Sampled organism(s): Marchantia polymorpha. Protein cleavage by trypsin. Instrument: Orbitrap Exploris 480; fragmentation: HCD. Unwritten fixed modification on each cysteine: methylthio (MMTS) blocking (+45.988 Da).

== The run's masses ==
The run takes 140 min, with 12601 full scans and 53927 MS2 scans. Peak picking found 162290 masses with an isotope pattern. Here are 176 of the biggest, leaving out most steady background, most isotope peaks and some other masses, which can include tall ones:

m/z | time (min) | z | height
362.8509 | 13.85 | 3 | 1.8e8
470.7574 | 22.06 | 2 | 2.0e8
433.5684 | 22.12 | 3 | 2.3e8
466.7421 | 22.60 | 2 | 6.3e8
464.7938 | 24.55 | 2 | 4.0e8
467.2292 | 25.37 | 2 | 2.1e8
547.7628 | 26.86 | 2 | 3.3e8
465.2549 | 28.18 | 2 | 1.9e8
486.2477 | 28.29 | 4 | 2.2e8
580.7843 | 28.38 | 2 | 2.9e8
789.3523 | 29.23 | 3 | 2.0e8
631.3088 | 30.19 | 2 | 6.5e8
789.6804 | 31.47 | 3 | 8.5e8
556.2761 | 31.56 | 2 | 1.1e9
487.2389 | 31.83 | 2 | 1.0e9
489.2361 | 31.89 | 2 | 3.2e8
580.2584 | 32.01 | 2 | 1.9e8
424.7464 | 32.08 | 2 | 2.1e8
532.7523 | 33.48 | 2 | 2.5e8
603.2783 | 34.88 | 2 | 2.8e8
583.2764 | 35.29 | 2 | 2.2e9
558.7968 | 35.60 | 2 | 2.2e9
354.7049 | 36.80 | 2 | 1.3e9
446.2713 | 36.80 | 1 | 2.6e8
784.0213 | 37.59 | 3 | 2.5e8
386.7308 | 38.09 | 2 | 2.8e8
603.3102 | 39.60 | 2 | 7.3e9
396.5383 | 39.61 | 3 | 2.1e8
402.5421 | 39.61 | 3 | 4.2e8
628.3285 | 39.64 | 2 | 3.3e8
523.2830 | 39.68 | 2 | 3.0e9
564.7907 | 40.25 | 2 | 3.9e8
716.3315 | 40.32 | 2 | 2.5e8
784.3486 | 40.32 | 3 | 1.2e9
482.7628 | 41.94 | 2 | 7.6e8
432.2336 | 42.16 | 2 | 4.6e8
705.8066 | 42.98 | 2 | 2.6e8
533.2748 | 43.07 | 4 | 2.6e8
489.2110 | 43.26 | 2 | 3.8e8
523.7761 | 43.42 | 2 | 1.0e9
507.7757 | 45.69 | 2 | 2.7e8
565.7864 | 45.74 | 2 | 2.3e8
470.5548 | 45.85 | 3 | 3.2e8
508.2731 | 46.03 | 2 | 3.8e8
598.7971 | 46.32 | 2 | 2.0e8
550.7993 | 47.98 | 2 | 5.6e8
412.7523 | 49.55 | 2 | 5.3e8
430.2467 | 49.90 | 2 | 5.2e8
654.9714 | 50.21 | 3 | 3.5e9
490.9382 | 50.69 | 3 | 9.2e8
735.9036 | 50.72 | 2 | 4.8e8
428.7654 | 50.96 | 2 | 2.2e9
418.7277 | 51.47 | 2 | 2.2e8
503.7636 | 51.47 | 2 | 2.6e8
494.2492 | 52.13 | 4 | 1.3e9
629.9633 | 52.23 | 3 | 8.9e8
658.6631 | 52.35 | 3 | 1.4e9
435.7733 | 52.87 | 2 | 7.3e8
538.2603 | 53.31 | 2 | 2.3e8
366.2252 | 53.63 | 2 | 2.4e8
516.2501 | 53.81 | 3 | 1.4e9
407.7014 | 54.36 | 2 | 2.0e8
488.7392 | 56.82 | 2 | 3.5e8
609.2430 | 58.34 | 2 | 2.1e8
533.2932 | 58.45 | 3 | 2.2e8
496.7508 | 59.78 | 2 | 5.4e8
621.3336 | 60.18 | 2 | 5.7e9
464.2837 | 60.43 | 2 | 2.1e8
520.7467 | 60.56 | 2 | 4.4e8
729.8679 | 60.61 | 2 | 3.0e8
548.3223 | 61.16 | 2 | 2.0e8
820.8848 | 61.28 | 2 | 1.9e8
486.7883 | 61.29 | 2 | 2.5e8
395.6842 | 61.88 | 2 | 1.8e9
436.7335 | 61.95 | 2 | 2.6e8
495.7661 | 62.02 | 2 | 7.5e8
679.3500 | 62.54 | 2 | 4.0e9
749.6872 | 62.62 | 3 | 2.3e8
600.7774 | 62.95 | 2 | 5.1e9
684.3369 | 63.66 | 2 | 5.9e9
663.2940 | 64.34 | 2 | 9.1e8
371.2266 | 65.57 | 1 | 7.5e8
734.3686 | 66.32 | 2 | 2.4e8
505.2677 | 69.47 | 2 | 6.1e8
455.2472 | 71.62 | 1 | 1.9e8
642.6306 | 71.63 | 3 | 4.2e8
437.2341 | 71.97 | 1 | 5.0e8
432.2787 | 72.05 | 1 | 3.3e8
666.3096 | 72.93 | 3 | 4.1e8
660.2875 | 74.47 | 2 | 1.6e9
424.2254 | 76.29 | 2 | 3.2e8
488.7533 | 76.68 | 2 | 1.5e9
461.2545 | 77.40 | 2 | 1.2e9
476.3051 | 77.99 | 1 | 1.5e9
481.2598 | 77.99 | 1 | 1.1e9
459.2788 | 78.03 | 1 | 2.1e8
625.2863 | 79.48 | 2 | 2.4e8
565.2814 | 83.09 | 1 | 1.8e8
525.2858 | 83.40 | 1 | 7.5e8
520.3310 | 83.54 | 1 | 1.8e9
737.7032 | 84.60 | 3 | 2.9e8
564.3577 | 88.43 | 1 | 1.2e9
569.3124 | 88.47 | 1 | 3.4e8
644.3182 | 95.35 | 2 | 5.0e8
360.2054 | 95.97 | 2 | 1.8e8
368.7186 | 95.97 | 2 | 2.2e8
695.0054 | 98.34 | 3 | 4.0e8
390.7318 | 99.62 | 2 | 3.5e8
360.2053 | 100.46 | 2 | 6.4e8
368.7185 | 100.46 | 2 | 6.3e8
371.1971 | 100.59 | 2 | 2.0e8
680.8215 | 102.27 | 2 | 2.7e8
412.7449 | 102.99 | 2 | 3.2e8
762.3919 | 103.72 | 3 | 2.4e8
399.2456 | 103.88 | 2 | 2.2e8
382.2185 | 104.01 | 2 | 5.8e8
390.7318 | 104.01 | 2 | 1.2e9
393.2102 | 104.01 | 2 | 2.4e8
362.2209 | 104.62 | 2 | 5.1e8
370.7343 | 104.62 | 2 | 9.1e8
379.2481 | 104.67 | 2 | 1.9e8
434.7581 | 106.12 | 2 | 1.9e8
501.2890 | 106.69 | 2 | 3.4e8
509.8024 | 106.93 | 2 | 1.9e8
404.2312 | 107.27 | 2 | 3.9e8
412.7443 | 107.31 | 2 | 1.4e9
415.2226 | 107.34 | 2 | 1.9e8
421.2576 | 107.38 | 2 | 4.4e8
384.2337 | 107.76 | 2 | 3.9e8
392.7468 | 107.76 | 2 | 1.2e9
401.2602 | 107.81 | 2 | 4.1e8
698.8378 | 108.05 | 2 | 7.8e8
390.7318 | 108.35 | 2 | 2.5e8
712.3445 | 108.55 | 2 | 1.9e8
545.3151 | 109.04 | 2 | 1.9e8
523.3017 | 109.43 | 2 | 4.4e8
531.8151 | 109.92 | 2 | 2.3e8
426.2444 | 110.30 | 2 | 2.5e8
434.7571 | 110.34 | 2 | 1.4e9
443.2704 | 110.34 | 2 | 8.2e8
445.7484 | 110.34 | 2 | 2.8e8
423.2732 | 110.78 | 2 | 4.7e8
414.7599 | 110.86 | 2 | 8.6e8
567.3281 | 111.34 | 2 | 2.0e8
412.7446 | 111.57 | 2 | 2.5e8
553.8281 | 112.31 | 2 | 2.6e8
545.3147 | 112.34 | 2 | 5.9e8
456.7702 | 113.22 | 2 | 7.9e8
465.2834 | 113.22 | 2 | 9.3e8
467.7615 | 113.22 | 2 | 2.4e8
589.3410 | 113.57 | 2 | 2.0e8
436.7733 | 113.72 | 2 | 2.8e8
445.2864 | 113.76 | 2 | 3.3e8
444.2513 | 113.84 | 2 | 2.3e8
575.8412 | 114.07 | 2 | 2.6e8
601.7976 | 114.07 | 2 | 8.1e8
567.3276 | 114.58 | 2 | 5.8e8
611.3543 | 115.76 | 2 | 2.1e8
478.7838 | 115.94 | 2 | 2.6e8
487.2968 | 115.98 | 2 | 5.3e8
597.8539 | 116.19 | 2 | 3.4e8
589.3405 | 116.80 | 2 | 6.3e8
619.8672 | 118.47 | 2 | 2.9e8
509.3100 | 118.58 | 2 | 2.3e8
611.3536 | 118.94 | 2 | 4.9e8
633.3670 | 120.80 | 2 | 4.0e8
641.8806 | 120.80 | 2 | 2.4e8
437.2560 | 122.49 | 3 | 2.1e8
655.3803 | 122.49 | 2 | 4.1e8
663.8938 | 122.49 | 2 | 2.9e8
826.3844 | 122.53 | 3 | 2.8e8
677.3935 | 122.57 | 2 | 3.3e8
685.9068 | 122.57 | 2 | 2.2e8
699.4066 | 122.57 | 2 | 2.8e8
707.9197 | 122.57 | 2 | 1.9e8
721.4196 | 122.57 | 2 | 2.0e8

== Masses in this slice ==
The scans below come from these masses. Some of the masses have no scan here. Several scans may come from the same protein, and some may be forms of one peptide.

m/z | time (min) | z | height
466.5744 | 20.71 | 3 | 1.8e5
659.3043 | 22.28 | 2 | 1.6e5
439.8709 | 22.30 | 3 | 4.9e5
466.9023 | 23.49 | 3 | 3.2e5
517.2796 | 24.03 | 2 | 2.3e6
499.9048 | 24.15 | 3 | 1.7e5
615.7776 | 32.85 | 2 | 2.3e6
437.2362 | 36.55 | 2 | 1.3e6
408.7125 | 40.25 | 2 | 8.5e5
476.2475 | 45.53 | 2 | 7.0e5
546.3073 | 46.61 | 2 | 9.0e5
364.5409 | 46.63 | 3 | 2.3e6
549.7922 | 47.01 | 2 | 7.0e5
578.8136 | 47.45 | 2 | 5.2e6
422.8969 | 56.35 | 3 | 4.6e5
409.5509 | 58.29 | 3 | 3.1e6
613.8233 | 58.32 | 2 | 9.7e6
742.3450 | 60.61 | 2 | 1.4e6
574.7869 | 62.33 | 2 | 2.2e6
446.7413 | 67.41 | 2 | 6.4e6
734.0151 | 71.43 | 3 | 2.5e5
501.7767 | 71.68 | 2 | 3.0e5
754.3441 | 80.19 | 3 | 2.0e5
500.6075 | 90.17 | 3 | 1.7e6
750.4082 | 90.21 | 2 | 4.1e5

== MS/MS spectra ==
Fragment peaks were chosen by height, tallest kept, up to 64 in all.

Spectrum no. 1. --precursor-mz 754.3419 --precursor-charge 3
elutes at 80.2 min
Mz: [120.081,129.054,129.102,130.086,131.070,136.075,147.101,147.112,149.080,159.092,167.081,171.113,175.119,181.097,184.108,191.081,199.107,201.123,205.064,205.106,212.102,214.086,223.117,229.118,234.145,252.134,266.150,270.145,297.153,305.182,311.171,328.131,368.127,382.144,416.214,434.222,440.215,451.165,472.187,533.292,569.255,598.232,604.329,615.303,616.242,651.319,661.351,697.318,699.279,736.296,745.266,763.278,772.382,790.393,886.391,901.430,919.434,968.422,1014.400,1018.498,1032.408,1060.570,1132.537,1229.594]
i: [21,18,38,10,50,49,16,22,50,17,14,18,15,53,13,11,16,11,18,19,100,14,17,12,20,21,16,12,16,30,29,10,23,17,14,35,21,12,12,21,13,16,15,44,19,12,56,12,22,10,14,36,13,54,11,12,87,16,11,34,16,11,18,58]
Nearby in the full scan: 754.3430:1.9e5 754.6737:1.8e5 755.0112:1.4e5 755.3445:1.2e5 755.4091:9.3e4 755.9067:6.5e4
Explained peaks: 147.112 (y_1); 234.145 (y_2); 305.182 (y_3); 434.222 (y_4); 533.292 (y_5); 604.329 (y_6); 661.351 (y_7); 790.393 (y_8); 919.434 (y_9); 1018.498 (y_10); 1132.537 (y_11); 1229.594 (y_12); 615.303 (y_12^2); 205.064 (b_2); 368.127 (b_3); 616.242 (b_5); 763.278 (b_6); 1032.408 (b_9); 129.102 (y_1-18); 130.086 (y_1-17); 416.214 (y_4-18); 772.382 (y_8-18); 901.430 (y_9-18); 451.165 (b_4-18); 598.232 (b_5-18); 699.279 (b_6-64); 745.266 (b_6-18); 968.422 (b_9-64); 1014.400 (b_9-18); 171.113 (int AV); 181.097 (int PT-18); 184.108 (int PN-28); 199.107 (int PT); 201.123 (int VE-28); 212.102 (int PN); 229.118 (int VE); 252.134 (int PTA-18); 270.145 (int PTA); 311.171 (int PNV); 440.215 (int PNVE); 569.255 (int PNVEE); 120.081 (immonium F); 136.075 (immonium Y)
Sequence: M(ox)GYTFM(ox)PTAPNVEEGAVEASK (99%)
Protein: Uncharacterized protein (AXG93_1231s1040, A0A176VRN6)

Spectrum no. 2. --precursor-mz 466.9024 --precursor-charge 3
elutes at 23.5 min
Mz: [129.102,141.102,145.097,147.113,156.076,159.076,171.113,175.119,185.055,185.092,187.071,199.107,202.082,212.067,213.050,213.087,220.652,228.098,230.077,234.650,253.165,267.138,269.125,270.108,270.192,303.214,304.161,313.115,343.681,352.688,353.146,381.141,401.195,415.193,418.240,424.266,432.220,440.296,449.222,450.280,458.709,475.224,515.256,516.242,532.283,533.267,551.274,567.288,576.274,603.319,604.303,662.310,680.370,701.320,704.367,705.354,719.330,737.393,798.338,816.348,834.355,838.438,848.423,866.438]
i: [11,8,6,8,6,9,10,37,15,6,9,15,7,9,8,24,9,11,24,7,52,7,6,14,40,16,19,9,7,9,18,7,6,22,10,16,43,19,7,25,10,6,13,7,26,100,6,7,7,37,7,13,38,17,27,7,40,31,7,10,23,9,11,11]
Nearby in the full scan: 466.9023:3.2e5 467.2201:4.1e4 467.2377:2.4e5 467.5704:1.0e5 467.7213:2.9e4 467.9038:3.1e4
Explained peaks: 175.119 (y_1); 304.161 (y_2); 432.220 (y_3); 533.267 (y_4); 267.138 (y_4^2); 662.310 (y_5); 719.330 (y_6); 834.355 (y_7); 270.192 (b_2); 234.650 (b_4^2); 680.370 (b_6); 737.393 (b_7); 866.438 (b_8); 415.193 (y_3-17); 515.256 (y_4-18); 516.242 (y_4-17); 701.320 (y_6-18); 816.348 (y_7-18); 253.165 (b_2-17); 450.280 (b_4-18); 848.423 (b_8-18); 838.438 (a_8); 159.076 (int GE-28); 171.113 (int PT-28); 185.092 (int PN(deam)-28); 187.071 (int GE); 199.107 (int PT); 213.087 (int PN(deam)); 270.108 (int PN(deam)G)
Sequence: IRPTPN(deam)GETQER (99%)
Protein: HVA22-like protein (Mp_1g15330, A0AAF6AQF4)

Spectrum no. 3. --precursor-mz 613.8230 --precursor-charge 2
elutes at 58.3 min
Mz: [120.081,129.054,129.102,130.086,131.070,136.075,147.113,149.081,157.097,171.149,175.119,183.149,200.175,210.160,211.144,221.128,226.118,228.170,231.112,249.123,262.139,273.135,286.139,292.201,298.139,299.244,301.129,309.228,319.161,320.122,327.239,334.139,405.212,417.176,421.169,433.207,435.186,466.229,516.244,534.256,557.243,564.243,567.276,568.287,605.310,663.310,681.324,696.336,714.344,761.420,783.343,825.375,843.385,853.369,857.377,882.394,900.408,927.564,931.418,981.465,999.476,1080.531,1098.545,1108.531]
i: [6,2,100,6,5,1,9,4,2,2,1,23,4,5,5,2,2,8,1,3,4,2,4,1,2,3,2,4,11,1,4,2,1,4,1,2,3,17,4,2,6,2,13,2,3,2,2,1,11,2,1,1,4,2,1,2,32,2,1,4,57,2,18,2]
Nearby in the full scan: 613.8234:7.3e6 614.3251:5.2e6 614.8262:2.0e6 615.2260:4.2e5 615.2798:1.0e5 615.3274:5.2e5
Explained peaks: 147.113 (y_1); 262.139 (y_2); 319.161 (y_3); 466.229 (y_4); 567.276 (y_5); 714.344 (y_6); 843.385 (y_7); 900.408 (y_8); 999.476 (y_9); 1098.545 (y_10); 228.170 (b_2); 327.239 (b_3); 761.420 (b_7); 1080.531 (b_10); 129.102 (y_1-18); 130.086 (y_1-17); 696.336 (y_6-18); 825.375 (y_7-18); 882.394 (y_8-18); 981.465 (y_9-18); 210.160 (b_2-18); 211.144 (b_2-17); 309.228 (b_3-18); 200.175 (a_2); 299.244 (a_3); 605.310 (precursor-17^2); 157.097 (int VG); 221.128 (int FT-28); 231.112 (int FT-18); 249.123 (int FT); 286.139 (int VGE); 320.122 (int FGD); 334.139 (int GEF); 421.169 (int TFGD); 433.207 (int VGEF); 435.186 (int GEFT); 120.081 (immonium F)
Sequence: KVVGEFTFGDK (99%)
Protein: Uncharacterized protein (AXG93_1231s1040, A0A176VRN6)

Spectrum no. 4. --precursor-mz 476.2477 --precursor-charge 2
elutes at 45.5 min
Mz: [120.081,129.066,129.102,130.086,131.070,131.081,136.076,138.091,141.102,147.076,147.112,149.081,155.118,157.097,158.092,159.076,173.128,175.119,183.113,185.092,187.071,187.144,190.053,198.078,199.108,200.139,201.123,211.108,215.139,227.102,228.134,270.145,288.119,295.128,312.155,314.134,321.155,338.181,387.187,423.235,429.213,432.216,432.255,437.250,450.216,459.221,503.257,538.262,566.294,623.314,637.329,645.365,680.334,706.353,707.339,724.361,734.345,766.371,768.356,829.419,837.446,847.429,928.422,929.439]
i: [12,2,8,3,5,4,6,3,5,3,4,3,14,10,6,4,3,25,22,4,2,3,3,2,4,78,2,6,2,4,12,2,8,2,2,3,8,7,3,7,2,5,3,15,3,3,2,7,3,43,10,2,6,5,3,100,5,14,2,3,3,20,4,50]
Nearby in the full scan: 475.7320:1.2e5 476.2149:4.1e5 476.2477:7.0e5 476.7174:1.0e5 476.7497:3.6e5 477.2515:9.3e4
Explained peaks: 175.119 (y_1); 338.181 (y_2); 437.250 (y_3); 566.294 (y_4); 623.314 (y_5); 724.361 (y_6); 837.446 (y_7); 228.134 (b_2); 158.092 (y_1-17); 321.155 (y_2-17); 706.353 (y_6-18); 707.339 (y_6-17); 211.108 (b_2-17); 200.139 (a_2); 131.081 (int TG-28); 159.076 (int TG); 187.071 (int GE); 187.144 (int LT-28); 215.139 (int LT); 288.119 (int TGE); 387.187 (int TGEV); 136.076 (immonium Y)
Sequence: NLTGEVYR (99%)
Protein: Uncharacterized protein (Mp_1g18680, A0AAF6ARM8)

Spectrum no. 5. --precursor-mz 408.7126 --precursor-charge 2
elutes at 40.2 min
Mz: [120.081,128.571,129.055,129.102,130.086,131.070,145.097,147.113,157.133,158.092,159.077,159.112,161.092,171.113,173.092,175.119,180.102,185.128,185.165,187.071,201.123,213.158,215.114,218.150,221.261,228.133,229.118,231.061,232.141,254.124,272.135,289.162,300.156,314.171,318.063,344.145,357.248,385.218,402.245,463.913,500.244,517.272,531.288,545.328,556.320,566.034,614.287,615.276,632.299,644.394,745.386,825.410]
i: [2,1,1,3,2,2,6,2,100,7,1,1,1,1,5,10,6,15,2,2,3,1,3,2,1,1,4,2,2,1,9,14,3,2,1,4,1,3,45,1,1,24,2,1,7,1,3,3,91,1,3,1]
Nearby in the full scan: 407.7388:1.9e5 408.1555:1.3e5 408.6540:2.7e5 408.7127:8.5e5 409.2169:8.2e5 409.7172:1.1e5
Explained peaks: 175.119 (y_1); 232.141 (y_2); 289.162 (y_3); 402.245 (y_4); 517.272 (y_5); 632.299 (y_6); 745.386 (y_7); 185.128 (b_2); 300.156 (b_3); 158.092 (y_1-17); 215.114 (y_2-17); 272.135 (y_3-17); 385.218 (y_4-17); 500.244 (y_5-17); 614.287 (y_6-18); 615.276 (y_6-17); 157.133 (a_2); 171.113 (int LG); 201.123 (int ID-28); 228.133 (int LGG); 229.118 (int ID); 231.061 (int DD); 344.145 (int IDD)
Sequence: AIDDLGGR (99%)
Protein: Iron-sulfur cluster biosynthesis family protein (AXG93_1040s1130, A0A176VEX6)

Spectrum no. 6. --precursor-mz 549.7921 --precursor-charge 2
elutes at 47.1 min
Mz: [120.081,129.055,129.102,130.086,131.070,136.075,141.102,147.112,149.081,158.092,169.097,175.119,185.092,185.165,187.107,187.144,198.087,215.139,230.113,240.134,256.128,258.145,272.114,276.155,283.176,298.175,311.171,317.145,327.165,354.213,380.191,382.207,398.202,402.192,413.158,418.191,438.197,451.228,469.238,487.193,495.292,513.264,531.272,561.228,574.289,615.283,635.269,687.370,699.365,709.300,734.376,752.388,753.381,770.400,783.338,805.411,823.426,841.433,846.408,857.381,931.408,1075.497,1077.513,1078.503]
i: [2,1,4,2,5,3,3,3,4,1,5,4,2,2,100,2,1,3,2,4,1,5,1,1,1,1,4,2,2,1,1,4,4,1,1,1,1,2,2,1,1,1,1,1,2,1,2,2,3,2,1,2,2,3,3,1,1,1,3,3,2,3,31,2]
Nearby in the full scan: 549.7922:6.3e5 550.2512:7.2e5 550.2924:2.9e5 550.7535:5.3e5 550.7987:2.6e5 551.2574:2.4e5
Explained peaks: 187.107 (y_2); 258.145 (y_3); 215.139 (b_2); 531.272 (b_5); 699.365 (b_7); 770.400 (b_8); 841.433 (b_9); 169.097 (y_2-18); 240.134 (y_3-18); 311.171 (y_4-18); 298.175 (b_3-18); 513.264 (b_5-18); 752.388 (b_8-18); 753.381 (b_8-17); 823.426 (b_9-18); 187.144 (a_2); 185.092 (int SP); 230.113 (int TQ); 256.128 (int SPA); 317.145 (int TQS); 327.165 (int SPAA); 382.207 (int PAAAA); 418.191 (int TTQS)
Sequence: LTTQSPAAAAPA (99%)
Protein: Uncharacterized protein (AXG93_1231s1040, A0A176VRN6)

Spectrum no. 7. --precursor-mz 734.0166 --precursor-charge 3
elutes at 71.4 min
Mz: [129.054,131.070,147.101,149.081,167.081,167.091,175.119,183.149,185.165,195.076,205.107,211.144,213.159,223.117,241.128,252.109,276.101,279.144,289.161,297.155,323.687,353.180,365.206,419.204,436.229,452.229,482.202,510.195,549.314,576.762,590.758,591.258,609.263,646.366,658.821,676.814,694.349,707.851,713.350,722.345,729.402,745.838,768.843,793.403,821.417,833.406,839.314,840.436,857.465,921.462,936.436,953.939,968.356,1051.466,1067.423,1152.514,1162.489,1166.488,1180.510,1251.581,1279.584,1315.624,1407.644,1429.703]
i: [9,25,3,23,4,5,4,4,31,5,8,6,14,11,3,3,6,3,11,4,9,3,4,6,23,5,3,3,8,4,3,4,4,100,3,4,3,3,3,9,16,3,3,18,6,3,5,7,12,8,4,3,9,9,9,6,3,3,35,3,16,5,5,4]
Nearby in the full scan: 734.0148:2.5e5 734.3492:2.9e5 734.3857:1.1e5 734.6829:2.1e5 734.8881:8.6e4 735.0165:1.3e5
Explained peaks: 175.119 (y_1); 289.161 (y_3); 436.229 (y_4); 549.314 (y_5); 646.366 (y_6); 323.687 (y_6^2); 793.403 (y_7); 921.462 (y_8); 213.159 (b_2); 722.345 (b_6); 821.417 (b_7); 936.436 (b_8); 1051.466 (b_9); 1180.510 (b_10); 590.758 (b_10^2); 1279.584 (b_11); 1407.644 (b_12); 419.204 (y_4-17); 729.402 (y_7-64); 857.465 (y_8-64); 1315.624 (y_12-64); 1162.489 (b_10-18); 185.165 (a_2); 694.349 (a_6); 1152.514 (a_10); 1251.581 (a_11); 183.149 (int PL-28); 211.144 (int PL); 252.109 (int NH); 276.101 (int QM(ox)); 510.195 (int EENH); 591.258 (b_10^2 M+1)
Sequence: IVEENHVDDEVQM(ox)PLFGGR (99%)
Protein: Uncharacterized protein (Mp_1g18680, A0AAF6ARM8)

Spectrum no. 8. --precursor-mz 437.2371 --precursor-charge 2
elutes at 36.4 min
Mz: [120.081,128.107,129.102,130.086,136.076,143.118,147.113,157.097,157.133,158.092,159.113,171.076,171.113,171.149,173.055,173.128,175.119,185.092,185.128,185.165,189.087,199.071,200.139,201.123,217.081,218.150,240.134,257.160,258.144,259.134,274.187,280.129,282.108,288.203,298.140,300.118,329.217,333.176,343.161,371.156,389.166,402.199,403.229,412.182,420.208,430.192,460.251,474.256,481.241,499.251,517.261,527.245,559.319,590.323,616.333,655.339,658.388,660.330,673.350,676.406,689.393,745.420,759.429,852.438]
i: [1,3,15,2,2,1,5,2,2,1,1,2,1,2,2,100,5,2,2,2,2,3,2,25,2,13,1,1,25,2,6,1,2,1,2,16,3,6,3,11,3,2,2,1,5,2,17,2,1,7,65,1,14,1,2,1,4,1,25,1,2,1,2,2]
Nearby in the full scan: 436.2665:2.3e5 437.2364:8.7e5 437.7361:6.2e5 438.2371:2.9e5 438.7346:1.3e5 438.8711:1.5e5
Explained peaks: 147.113 (y_1); 218.150 (y_2); 333.176 (y_3); 420.208 (y_4); 517.261 (y_5); 259.134 (y_5^2); 616.333 (y_6); 673.350 (y_7); 201.123 (b_2); 258.144 (b_3); 129.102 (y_1-18); 130.086 (y_1-17); 200.139 (y_2-18); 402.199 (y_4-18); 499.251 (y_5-18); 655.339 (y_7-18); 240.134 (b_3-18); 173.128 (a_2); 143.118 (int LG-28); 157.097 (int GV); 171.113 (int LG); 185.092 (int PS); 282.108 (int PSD-18); 300.118 (int PSD); 371.156 (int PSDA)
Sequence: SLGVPSDAK (99%)
Protein: Uncharacterized protein (Mp_1g18680, A0AAF6ARM8)

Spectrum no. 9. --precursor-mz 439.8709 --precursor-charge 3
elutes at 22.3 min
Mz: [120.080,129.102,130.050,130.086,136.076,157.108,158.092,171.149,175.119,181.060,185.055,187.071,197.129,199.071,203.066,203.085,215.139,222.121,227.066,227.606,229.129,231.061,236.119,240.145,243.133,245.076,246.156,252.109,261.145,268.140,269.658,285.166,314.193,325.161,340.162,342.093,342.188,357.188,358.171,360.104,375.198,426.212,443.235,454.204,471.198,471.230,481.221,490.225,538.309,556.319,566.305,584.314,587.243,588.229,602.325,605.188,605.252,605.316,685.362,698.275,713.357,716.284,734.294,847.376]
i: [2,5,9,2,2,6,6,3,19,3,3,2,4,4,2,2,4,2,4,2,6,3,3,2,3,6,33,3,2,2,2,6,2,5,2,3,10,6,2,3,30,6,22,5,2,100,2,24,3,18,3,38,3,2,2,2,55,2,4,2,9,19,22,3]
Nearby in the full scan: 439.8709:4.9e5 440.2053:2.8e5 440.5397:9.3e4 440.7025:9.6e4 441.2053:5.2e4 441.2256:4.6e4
Explained peaks: 175.119 (y_1); 246.156 (y_2); 375.198 (y_3); 490.225 (y_4); 605.252 (y_5); 734.294 (y_6); 847.376 (y_7); 285.166 (b_2); 342.188 (b_3); 471.230 (b_4); 236.119 (b_4^2); 584.314 (b_5); 713.357 (b_6); 157.108 (y_1-18); 158.092 (y_1-17); 229.129 (y_2-17); 357.188 (y_3-18); 358.171 (y_3-17); 587.243 (y_5-18); 588.229 (y_5-17); 716.284 (y_6-18); 268.140 (b_2-17); 325.161 (b_3-17); 454.204 (b_4-17); 227.606 (b_4-17^2); 566.305 (b_5-18); 314.193 (a_3); 443.235 (a_4); 556.319 (a_5); 685.362 (a_6); 187.071 (int GE); 203.066 (int DD-28); 215.139 (int EL-28); 227.066 (int ED-18); 231.061 (int DD); 243.133 (int EL); 245.076 (int ED); 342.093 (int EDD-18); 360.104 (int EDD)
Sequence: RQGELEDDEAR (99%)
Protein: Uncharacterized protein (AXG93_812s1170, A0A176VZF7)

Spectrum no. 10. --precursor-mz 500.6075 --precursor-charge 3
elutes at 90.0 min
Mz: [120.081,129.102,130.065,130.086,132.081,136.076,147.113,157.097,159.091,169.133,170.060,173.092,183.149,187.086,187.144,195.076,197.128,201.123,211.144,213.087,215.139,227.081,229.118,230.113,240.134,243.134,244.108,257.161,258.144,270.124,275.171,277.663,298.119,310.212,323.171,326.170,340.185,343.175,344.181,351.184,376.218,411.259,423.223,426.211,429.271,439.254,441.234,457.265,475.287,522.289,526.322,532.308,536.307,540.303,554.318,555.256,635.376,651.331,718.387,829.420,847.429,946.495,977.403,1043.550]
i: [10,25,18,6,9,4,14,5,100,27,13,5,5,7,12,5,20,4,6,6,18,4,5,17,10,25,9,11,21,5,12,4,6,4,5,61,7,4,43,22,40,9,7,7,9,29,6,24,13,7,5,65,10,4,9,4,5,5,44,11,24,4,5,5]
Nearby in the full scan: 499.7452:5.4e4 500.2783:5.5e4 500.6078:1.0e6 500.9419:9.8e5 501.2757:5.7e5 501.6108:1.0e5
Explained peaks: 147.113 (y_1); 275.171 (y_2); 376.218 (y_3); 475.287 (y_4); 532.308 (y_5); 718.387 (y_6); 847.429 (y_7); 946.495 (y_8); 1043.550 (y_9); 243.134 (b_2); 344.181 (b_3); 457.265 (b_4); 554.318 (b_5); 129.102 (y_1-18); 130.086 (y_1-17); 257.161 (y_2-18); 258.144 (y_2-17); 351.184 (y_6-17^2); 829.420 (y_7-18); 326.170 (b_3-18); 439.254 (b_4-18); 536.307 (b_5-18); 635.376 (b_6-18); 215.139 (a_2); 429.271 (a_4); 526.322 (a_5); 157.097 (int GV); 169.133 (int PV-28); 183.149 (int LP-28); 197.128 (int PV); 201.123 (int VT); 211.144 (int LP); 229.118 (int VE); 230.113 (int TQ); 244.108 (int WG); 310.212 (int LPV); 343.175 (int WGV); 411.259 (int TLPV); 441.234 (int ETLP); 159.091 (immonium W)
Sequence: IETLPVEWGVTQK (99%)
Protein: Uncharacterized protein (AXG93_1231s1040, A0A176VRN6)

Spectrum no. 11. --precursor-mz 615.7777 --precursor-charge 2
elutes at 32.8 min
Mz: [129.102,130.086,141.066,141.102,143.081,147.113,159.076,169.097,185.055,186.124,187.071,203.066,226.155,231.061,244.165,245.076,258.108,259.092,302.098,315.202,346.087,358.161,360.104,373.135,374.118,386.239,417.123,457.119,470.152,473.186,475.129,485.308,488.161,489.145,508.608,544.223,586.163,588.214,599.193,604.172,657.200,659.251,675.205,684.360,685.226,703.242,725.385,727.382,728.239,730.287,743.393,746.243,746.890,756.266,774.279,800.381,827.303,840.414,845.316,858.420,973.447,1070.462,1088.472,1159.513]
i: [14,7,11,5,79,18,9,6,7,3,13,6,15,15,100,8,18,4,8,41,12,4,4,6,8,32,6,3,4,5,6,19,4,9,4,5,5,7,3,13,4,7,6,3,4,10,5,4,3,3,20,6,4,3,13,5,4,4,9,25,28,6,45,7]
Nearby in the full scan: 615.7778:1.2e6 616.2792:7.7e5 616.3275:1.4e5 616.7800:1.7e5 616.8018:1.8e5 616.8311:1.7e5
Explained peaks: 147.113 (y_1); 244.165 (y_2); 315.202 (y_3); 386.239 (y_4); 485.308 (y_5); 743.393 (y_7); 858.420 (y_8); 973.447 (y_9); 1088.472 (y_10); 1159.513 (y_11); 143.081 (b_2); 258.108 (b_3); 373.135 (b_4); 488.161 (b_5); 746.243 (b_7); 845.316 (b_8); 129.102 (y_1-18); 130.086 (y_1-17); 226.155 (y_2-18); 725.385 (y_7-18); 840.414 (y_8-18); 1070.462 (y_10-18); 470.152 (b_5-18); 599.193 (b_6-18); 728.239 (b_7-18); 827.303 (b_8-18); 141.102 (int AP-28); 159.076 (int AD-28); 169.097 (int AP); 187.071 (int AD); 203.066 (int DD-28); 231.061 (int DD); 245.076 (int DE); 259.092 (int EE); 302.098 (int ADD); 346.087 (int DDD); 358.161 (int EEV); 360.104 (int DDE); 374.118 (int DEE); 417.123 (int ADDD); 473.186 (int DEEV); 475.129 (int DDDE); 489.145 (int DDEE)
Sequence: AADDDEEVAAPK (99%)
Protein: Uncharacterized protein (AXG93_1231s1040, A0A176VRN6)

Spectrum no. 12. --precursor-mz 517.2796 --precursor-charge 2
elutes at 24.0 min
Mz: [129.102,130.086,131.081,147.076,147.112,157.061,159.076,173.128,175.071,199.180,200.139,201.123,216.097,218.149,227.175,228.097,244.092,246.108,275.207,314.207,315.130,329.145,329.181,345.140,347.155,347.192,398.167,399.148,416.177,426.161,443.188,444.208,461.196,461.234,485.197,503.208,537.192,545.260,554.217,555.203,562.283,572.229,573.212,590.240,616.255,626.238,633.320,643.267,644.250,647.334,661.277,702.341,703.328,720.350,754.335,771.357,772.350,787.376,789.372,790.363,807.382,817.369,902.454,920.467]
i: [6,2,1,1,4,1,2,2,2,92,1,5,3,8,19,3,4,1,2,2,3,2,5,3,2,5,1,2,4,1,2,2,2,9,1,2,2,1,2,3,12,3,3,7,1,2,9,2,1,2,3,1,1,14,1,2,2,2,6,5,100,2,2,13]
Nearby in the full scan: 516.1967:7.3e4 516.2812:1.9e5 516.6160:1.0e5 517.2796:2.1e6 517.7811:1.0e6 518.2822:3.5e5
Explained peaks: 147.112 (y_1); 218.149 (y_2); 347.192 (y_3); 461.234 (y_4); 562.283 (y_5); 633.320 (y_6); 720.350 (y_7); 807.382 (y_8); 920.467 (y_9); 227.175 (b_2); 314.207 (b_3); 129.102 (y_1-18); 130.086 (y_1-17); 200.139 (y_2-18); 201.123 (y_2-17); 329.181 (y_3-18); 444.208 (y_4-17); 545.260 (y_5-17); 702.341 (y_7-18); 703.328 (y_7-17); 789.372 (y_8-18); 790.363 (y_8-17); 902.454 (y_9-18); 199.180 (a_2); 131.081 (int SA-28); 147.076 (int SS-28); 157.061 (int SS-18); 159.076 (int SA); 175.071 (int SS); 216.097 (int TN); 228.097 (int SSA-18); 244.092 (int NE); 246.108 (int SSA); 315.130 (int NEA); 345.140 (int TNE); 347.155 (int SSAT); 416.177 (int ATNE)
Sequence: IISSATNEAK (99%)
Protein: HVA22-like protein (Mp_1g15330, A0AAF6AQF4)

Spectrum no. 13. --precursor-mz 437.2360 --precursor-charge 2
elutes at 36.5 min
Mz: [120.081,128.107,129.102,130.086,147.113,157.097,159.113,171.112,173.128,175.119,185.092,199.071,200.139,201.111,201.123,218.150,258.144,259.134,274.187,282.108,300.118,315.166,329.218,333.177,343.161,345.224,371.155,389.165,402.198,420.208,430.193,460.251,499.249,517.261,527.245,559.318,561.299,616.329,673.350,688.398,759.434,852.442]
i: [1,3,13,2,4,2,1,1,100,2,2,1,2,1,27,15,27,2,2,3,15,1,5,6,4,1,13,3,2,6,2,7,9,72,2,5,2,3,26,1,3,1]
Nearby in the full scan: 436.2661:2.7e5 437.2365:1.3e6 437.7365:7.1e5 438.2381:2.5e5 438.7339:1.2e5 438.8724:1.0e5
The same precursor as scan 8 and at about the same time. Shared peaks include scan 8's y_1, y_2, y_3, y_4, y_5, y_5^2, y_6 and y_7.
Explained peaks: 147.113 (y_1); 218.150 (y_2); 333.177 (y_3); 420.208 (y_4); 517.261 (y_5); 259.134 (y_5^2); 616.329 (y_6); 673.350 (y_7); 201.123 (b_2); 258.144 (b_3); 129.102 (y_1-18); 130.086 (y_1-17); 200.139 (y_2-18); 315.166 (y_3-18); 402.198 (y_4-18); 499.249 (y_5-18); 173.128 (a_2); 157.097 (int GV); 171.112 (int LG); 185.092 (int PS); 282.108 (int PSD-18); 300.118 (int PSD); 371.155 (int PSDA)
Sequence: SLGVPSDAK (99%)
Protein: Uncharacterized protein (Mp_1g18680, A0AAF6ARM8)

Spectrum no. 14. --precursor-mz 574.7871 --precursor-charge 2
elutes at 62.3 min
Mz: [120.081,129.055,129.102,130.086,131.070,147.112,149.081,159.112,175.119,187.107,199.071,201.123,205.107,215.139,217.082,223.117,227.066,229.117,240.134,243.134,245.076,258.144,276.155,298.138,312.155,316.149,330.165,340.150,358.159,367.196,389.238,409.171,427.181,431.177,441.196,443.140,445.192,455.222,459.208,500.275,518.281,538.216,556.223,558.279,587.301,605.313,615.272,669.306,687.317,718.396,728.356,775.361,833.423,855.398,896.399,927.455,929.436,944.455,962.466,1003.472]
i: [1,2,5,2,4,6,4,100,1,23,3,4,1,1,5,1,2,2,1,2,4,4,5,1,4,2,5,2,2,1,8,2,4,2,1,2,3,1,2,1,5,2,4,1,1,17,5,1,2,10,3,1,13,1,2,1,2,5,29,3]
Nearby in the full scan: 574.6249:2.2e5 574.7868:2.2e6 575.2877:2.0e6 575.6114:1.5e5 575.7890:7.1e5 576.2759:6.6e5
Explained peaks: 147.112 (y_1); 276.155 (y_2); 389.238 (y_3); 518.281 (y_4); 605.313 (y_5); 718.396 (y_6); 833.423 (y_7); 962.466 (y_8); 187.107 (b_2); 316.149 (b_3); 431.177 (b_4); 129.102 (y_1-18); 130.086 (y_1-17); 258.144 (y_2-18); 500.275 (y_4-18); 587.301 (y_5-18); 944.455 (y_8-18); 298.138 (b_3-18); 159.112 (a_2); 199.071 (int SE-18); 201.123 (int IS); 215.139 (int EL-28); 217.082 (int SE); 227.066 (int ED-18); 229.117 (int VE); 243.134 (int EL); 245.076 (int ED); 312.155 (int ISE-18); 330.165 (int ISE); 340.150 (int EDI-18); 358.159 (int EDI); 445.192 (int EDIS); 459.208 (int SELE)
Sequence: SVEDISELEK (99%)
Protein: Uncharacterized protein (Mp_1g18680, A0AAF6ARM8)

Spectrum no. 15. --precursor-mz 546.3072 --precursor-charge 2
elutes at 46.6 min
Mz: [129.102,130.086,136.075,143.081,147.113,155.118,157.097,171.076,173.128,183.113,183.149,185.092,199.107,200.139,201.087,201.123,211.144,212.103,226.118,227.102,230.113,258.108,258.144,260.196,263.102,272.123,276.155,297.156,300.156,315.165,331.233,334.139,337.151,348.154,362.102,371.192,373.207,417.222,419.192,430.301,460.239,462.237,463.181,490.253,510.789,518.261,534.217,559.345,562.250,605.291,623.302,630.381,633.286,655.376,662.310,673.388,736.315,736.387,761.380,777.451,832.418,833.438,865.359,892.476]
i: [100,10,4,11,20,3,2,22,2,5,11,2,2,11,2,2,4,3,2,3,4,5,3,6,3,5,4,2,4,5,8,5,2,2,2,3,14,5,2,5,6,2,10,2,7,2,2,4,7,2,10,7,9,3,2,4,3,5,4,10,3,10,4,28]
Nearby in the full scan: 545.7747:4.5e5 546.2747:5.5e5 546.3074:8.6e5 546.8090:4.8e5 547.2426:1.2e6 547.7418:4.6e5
Explained peaks: 147.113 (y_1); 260.196 (y_2); 331.233 (y_3); 430.301 (y_4); 559.345 (y_5); 630.381 (y_6); 777.451 (y_7); 892.476 (y_8); 510.789 (y_9^2); 200.139 (b_2); 315.165 (b_3); 462.237 (b_4); 662.310 (b_6); 761.380 (b_7); 832.418 (b_8); 129.102 (y_1-18); 130.086 (y_1-17); 183.113 (b_2-17); 297.156 (b_3-18); 300.156 (int AEV); 334.139 (int DFA); 348.154 (int FAE); 371.192 (int AEVA); 463.181 (int DFAE)
Sequence: AKDFAEVAIK (99%)
Protein: Uncharacterized protein (AXG93_1231s1040, A0A176VRN6)

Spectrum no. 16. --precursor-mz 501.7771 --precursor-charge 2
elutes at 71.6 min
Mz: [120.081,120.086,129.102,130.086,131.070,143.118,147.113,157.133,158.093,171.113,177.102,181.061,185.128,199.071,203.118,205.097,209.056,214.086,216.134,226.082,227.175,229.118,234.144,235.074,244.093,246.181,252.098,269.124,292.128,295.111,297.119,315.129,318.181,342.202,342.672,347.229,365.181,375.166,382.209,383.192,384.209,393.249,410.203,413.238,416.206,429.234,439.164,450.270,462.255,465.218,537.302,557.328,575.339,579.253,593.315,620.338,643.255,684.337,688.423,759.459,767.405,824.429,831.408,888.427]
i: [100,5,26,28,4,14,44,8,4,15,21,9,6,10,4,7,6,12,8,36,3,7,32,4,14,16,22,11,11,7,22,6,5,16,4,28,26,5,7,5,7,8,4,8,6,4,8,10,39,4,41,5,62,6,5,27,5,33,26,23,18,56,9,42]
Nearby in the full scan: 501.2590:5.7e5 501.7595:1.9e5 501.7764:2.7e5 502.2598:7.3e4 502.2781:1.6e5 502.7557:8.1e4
Explained peaks: 147.113 (y_1); 234.144 (y_2); 347.229 (y_3); 462.255 (y_4); 575.339 (y_5); 688.423 (y_6); 759.459 (y_7); 244.093 (b_2); 315.129 (b_3); 129.102 (y_1-18); 130.086 (y_1-17); 216.134 (y_2-18); 557.328 (y_5-18); 226.082 (b_2-18); 297.119 (b_3-18); 410.203 (b_4-18); 342.202 (int LLD); 413.238 (int ALLD); 429.234 (int LDLS)
Sequence: ENALLDLSK (99%)
Protein: Uncharacterized protein (Mp_7g18270, A0AAF6C119)
Probable co-eluting peptide: LGFM(ox)SGFVK, charge 2, m/z 501.26; its peaks: 171.113 (b_2); 246.181 (y_2); 318.181 (b_3); 393.249 (y_3); 450.270 (y_4); 465.218 (b_4); 537.302 (y_5); 684.337 (y_6); 831.408 (y_7); 888.427 (y_8)

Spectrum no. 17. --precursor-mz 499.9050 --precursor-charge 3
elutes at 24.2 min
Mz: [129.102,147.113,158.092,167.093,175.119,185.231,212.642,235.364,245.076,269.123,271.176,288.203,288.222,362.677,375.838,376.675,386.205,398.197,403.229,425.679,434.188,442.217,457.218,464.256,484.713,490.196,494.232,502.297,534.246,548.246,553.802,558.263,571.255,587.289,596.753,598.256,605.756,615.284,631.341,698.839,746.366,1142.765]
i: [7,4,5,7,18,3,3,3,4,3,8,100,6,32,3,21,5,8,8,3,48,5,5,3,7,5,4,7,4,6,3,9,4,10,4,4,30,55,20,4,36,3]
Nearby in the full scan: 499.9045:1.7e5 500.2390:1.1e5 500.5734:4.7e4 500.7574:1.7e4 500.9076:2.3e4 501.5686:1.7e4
Explained peaks: 175.119 (y_1); 288.203 (y_2); 403.229 (y_3); 502.297 (y_4); 631.341 (y_5); 746.366 (y_6); 442.217 (y_7^2); 457.218 (b_4); 558.263 (b_5); 615.284 (b_6); 376.675 (b_7^2); 434.188 (b_8^2); 548.246 (b_10^2); 605.756 (b_11^2); 158.092 (y_1-17); 271.176 (y_2-17); 386.205 (y_3-17); 269.123 (b_2-17); 598.256 (b_6-17); 425.679 (b_8-17^2); 490.196 (b_9-17^2); 596.753 (b_11-18^2); 587.289 (a_6); 494.232 (precursor-17^3); 245.076 (int DE)
Sequence: RENGTGHDEVDLR (99%)
Protein: Uncharacterized protein (Mp_1g18680, A0AAF6ARM8)

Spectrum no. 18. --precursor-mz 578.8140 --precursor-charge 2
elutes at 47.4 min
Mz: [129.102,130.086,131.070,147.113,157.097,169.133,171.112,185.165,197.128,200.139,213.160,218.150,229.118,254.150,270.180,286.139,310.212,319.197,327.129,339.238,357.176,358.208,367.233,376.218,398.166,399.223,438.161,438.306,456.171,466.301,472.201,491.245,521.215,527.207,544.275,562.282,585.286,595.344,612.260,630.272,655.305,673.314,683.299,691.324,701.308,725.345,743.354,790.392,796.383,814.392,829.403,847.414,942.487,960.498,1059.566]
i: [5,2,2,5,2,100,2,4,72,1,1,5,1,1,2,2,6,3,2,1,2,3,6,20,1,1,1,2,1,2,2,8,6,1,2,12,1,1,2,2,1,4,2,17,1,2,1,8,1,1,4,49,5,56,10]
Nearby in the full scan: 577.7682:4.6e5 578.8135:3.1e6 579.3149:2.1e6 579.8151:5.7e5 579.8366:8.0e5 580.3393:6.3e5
Explained peaks: 147.113 (y_1); 218.150 (y_2); 319.197 (y_3); 376.218 (y_4); 491.245 (y_5); 562.282 (y_6); 691.324 (y_7); 790.392 (y_8); 847.414 (y_9); 960.498 (y_10); 1059.566 (y_11); 197.128 (b_2); 310.212 (b_3); 367.233 (b_4); 466.301 (b_5); 595.344 (b_6); 129.102 (y_1-18); 130.086 (y_1-17); 200.139 (y_2-18); 358.208 (y_4-18); 544.275 (y_6-18); 673.314 (y_7-18); 829.403 (y_9-18); 942.487 (y_10-18); 169.133 (a_2); 339.238 (a_4); 438.306 (a_5); 157.097 (int GV); 171.112 (int IG); 185.165 (int VI-28); 213.160 (int VI); 229.118 (int VE); 270.180 (int VIG); 286.139 (int GVE); 357.176 (int GVEA); 399.223 (int IGVE)
Sequence: PVIGVEADGTAK (99%)
Protein: Uncharacterized protein (Mp_1g18680, A0AAF6ARM8)

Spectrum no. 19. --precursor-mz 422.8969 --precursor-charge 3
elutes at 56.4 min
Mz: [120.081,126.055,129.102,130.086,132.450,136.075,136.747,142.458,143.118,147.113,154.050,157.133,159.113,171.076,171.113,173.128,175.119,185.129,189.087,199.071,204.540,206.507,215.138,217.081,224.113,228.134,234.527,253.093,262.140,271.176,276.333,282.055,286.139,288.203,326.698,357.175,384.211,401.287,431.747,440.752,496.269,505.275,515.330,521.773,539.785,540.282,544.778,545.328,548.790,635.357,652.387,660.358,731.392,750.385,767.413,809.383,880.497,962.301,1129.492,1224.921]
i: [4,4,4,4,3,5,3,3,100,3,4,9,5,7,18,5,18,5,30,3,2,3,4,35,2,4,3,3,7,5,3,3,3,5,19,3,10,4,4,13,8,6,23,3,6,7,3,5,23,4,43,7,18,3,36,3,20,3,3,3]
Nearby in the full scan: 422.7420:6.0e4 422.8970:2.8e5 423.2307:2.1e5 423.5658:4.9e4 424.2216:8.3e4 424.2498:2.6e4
Explained peaks: 175.119 (y_1); 288.203 (y_2); 401.287 (y_3); 515.330 (y_4); 652.387 (y_5); 326.698 (y_5^2); 767.413 (y_6); 384.211 (y_6^2); 880.497 (y_7); 440.752 (y_7^2); 505.275 (y_8^2); 548.790 (y_9^2); 171.113 (b_2); 271.176 (y_2-17); 635.357 (y_5-17); 750.385 (y_6-17); 431.747 (y_7-18^2); 496.269 (y_8-18^2); 539.785 (y_9-18^2); 540.282 (y_9-17^2); 143.118 (a_2); 189.087 (int SE-28); 199.071 (int SE-18); 217.081 (int SE); 228.134 (int NL); 253.093 (int DH)
Sequence: AVSELDHNLLR (99%)
Protein: Uncharacterized protein (AXG93_1231s1040, A0A176VRN6)

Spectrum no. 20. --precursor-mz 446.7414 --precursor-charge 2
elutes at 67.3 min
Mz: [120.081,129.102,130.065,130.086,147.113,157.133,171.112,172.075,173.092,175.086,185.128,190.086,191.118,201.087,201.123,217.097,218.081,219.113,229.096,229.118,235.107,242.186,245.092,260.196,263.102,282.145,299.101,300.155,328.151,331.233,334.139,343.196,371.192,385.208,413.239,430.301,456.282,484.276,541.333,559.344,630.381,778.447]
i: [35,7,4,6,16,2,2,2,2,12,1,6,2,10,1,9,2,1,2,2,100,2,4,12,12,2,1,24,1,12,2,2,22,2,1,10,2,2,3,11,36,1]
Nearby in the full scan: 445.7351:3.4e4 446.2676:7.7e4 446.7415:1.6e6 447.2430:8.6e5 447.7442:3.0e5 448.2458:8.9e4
Compared with scan 15, this peptide measures about 199.13 Da lighter. The peaks in common include scan 15's y_1, y_2, y_3, y_4, y_5 and y_6. Moved by the same mass: scan 15's b_4 to 263.102 (b_2 here).
Explained peaks: 147.113 (y_1); 260.196 (y_2); 331.233 (y_3); 430.301 (y_4); 559.344 (y_5); 630.381 (y_6); 263.102 (b_2); 334.139 (b_3); 129.102 (y_1-18); 130.086 (y_1-17); 242.186 (y_2-18); 541.333 (y_5-18); 245.092 (b_2-18); 235.107 (a_2); 157.133 (int AI-28); 171.112 (int VA); 173.092 (int AE-28); 185.128 (int AI); 191.118 (int FA-28); 201.087 (int AE); 201.123 (int EV-28); 219.113 (int FA); 229.118 (int EV); 282.145 (int AEV-18); 300.155 (int AEV); 371.192 (int AEVA); 413.239 (int EVAI); 120.081 (immonium F)
Sequence: DFAEVAIK (99%)
Protein: Uncharacterized protein (AXG93_1231s1040, A0A176VRN6)

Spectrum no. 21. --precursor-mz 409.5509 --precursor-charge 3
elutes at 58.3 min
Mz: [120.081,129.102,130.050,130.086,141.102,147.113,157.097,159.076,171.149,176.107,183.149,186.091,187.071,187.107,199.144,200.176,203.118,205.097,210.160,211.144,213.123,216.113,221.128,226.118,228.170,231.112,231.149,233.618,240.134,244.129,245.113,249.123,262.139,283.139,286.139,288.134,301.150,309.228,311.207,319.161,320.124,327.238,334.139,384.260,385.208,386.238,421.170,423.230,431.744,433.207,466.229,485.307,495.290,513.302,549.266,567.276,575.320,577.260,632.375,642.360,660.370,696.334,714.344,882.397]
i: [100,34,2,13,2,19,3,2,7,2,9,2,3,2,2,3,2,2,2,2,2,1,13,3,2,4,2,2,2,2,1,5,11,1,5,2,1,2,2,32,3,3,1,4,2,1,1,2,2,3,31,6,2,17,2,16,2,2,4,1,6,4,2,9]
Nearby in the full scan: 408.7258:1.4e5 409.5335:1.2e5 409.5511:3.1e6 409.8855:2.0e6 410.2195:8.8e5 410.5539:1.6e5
Same neutral mass as scan 3, in a different charge state and at about the same time. Recurring here: scan 3's b_2, b_3, y_1, y_2, y_3, y_4, y_5 and y_6.
Explained peaks: 147.113 (y_1); 262.139 (y_2); 319.161 (y_3); 466.229 (y_4); 233.618 (y_4^2); 567.276 (y_5); 714.344 (y_6); 228.170 (b_2); 327.238 (b_3); 384.260 (b_4); 513.302 (b_5); 660.370 (b_6); 129.102 (y_1-18); 130.086 (y_1-17); 244.129 (y_2-18); 245.113 (y_2-17); 301.150 (y_3-18); 549.266 (y_5-18); 696.334 (y_6-18); 882.397 (y_8-18); 210.160 (b_2-18); 211.144 (b_2-17); 309.228 (b_3-18); 495.290 (b_5-18); 642.360 (b_6-18); 200.176 (a_2); 485.307 (a_5); 632.375 (a_6); 157.097 (int VG); 159.076 (int GE-28); 171.149 (int VV-28); 187.071 (int GE); 199.144 (int VV); 205.097 (int FG); 221.128 (int FT-28); 231.112 (int FT-18); 249.123 (int FT); 286.139 (int VGE); 320.124 (int FGD); 334.139 (int GEF); 385.208 (int VVGE); 421.170 (int TFGD); 433.207 (int VGEF); 120.081 (immonium F)
Sequence: KVVGEFTFGDK (99%)
Protein: Uncharacterized protein (AXG93_1231s1040, A0A176VRN6)

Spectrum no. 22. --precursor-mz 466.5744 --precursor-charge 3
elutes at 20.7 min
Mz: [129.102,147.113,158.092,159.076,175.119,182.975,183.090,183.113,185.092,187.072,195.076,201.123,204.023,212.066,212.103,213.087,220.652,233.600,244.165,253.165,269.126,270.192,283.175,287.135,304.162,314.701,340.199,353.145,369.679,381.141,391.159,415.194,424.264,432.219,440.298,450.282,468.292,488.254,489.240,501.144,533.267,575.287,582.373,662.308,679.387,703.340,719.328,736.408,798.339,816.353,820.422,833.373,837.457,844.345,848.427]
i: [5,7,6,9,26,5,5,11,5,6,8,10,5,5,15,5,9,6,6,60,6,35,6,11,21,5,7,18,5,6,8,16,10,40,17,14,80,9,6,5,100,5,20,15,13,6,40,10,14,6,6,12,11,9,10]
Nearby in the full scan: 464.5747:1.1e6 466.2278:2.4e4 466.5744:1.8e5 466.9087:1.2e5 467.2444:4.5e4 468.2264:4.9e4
Compared with scan 2, this peptide measures about 0.98 Da lighter. The peaks in common include that scan's b_2, y_1, y_2, y_3, y_4, y_5 and y_6. Moved by the same mass: scan 2's b_6 to 679.387, b_7 to 736.408, y_7 to 833.373.
Explained peaks: 175.119 (y_1); 304.162 (y_2); 432.219 (y_3); 533.267 (y_4); 662.308 (y_5); 719.328 (y_6); 833.373 (y_7); 270.192 (b_2); 468.292 (b_4); 283.175 (b_5^2); 679.387 (b_6); 340.199 (b_6^2); 736.408 (b_7); 158.092 (y_1-17); 287.135 (y_2-17); 415.194 (y_3-17); 816.353 (y_7-17); 253.165 (b_2-17); 450.282 (b_4-18); 848.427 (b_8-17); 440.298 (a_4); 159.076 (int GE-28); 187.072 (int GE); 212.103 (int PN); 269.126 (int PNG)
Sequence: IRPTPNGETQER (99%)
Protein: HVA22-like protein (Mp_1g15330, A0AAF6AQF4)

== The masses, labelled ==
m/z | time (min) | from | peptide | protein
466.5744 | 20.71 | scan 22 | IRPTPNGETQER | HVA22-like protein (A0AAF6AQF4)
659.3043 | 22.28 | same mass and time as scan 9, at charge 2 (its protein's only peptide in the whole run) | RQGELEDDEAR | Uncharacterized protein (A0A176VZF7) (rests on one peptide)
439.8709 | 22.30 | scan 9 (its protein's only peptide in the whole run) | RQGELEDDEAR | Uncharacterized protein (A0A176VZF7) (rests on one peptide)
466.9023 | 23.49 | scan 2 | IRPTPN(deam)GETQER | HVA22-like protein (A0AAF6AQF4)
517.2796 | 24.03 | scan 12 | IISSATNEAK | HVA22-like protein (A0AAF6AQF4)
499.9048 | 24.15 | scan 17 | RENGTGHDEVDLR | Uncharacterized protein (A0AAF6ARM8)
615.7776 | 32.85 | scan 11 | AADDDEEVAAPK | Uncharacterized protein (A0A176VRN6)
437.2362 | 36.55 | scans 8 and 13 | SLGVPSDAK | Uncharacterized protein (A0AAF6ARM8)
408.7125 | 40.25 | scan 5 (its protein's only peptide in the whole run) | AIDDLGGR | Iron-sulfur cluster biosynthesis family protein (A0A176VEX6) (rests on one peptide)
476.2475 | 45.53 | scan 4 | NLTGEVYR | Uncharacterized protein (A0AAF6ARM8)
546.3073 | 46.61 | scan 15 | AKDFAEVAIK | Uncharacterized protein (A0A176VRN6)
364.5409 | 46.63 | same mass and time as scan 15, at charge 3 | AKDFAEVAIK | Uncharacterized protein (A0A176VRN6)
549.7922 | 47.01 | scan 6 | LTTQSPAAAAPA | Uncharacterized protein (A0A176VRN6)
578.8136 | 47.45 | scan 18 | PVIGVEADGTAK | Uncharacterized protein (A0AAF6ARM8)
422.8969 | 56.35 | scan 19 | AVSELDHNLLR | Uncharacterized protein (A0A176VRN6)
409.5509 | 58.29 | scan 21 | KVVGEFTFGDK | Uncharacterized protein (A0A176VRN6)
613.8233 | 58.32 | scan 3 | KVVGEFTFGDK | Uncharacterized protein (A0A176VRN6)
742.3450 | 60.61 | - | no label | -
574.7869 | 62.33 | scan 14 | SVEDISELEK | Uncharacterized protein (A0AAF6ARM8)
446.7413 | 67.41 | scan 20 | DFAEVAIK | Uncharacterized protein (A0A176VRN6)
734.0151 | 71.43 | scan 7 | IVEENHVDDEVQM(ox)PLFGGR | Uncharacterized protein (A0AAF6ARM8)
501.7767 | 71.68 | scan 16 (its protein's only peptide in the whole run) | ENALLDLSK | Uncharacterized protein (A0AAF6C119) (rests on one peptide)
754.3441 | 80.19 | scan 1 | M(ox)GYTFM(ox)PTAPNVEEGAVEASK | Uncharacterized protein (A0A176VRN6)
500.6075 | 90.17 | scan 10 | IETLPVEWGVTQK | Uncharacterized protein (A0A176VRN6)
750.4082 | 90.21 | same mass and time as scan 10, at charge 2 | IETLPVEWGVTQK | Uncharacterized protein (A0A176VRN6)

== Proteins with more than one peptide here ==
- Scans 1, 3, 6, 10, 11, 15, 19, 20 and 21: 8 peptides of Uncharacterized protein (AXG93_1231s1040, A0A176VRN6). These scans cover residues 68-80, 138-148, 154-174, 240-262, 290-301 and 329-338 of its 463 residues.
- Scans 2, 12 and 22: 2 peptides of HVA22-like protein (Mp_1g15330, A0AAF6AQF4). These scans cover residues 147-156 and 158-169 of its 170 residues.
- Scans 4, 7, 8, 13, 14, 17 and 18: 6 peptides of Uncharacterized protein (Mp_1g18680, A0AAF6ARM8). These scans cover residues 524-531, 666-678, 684-693 and 768-807 of its 868 residues.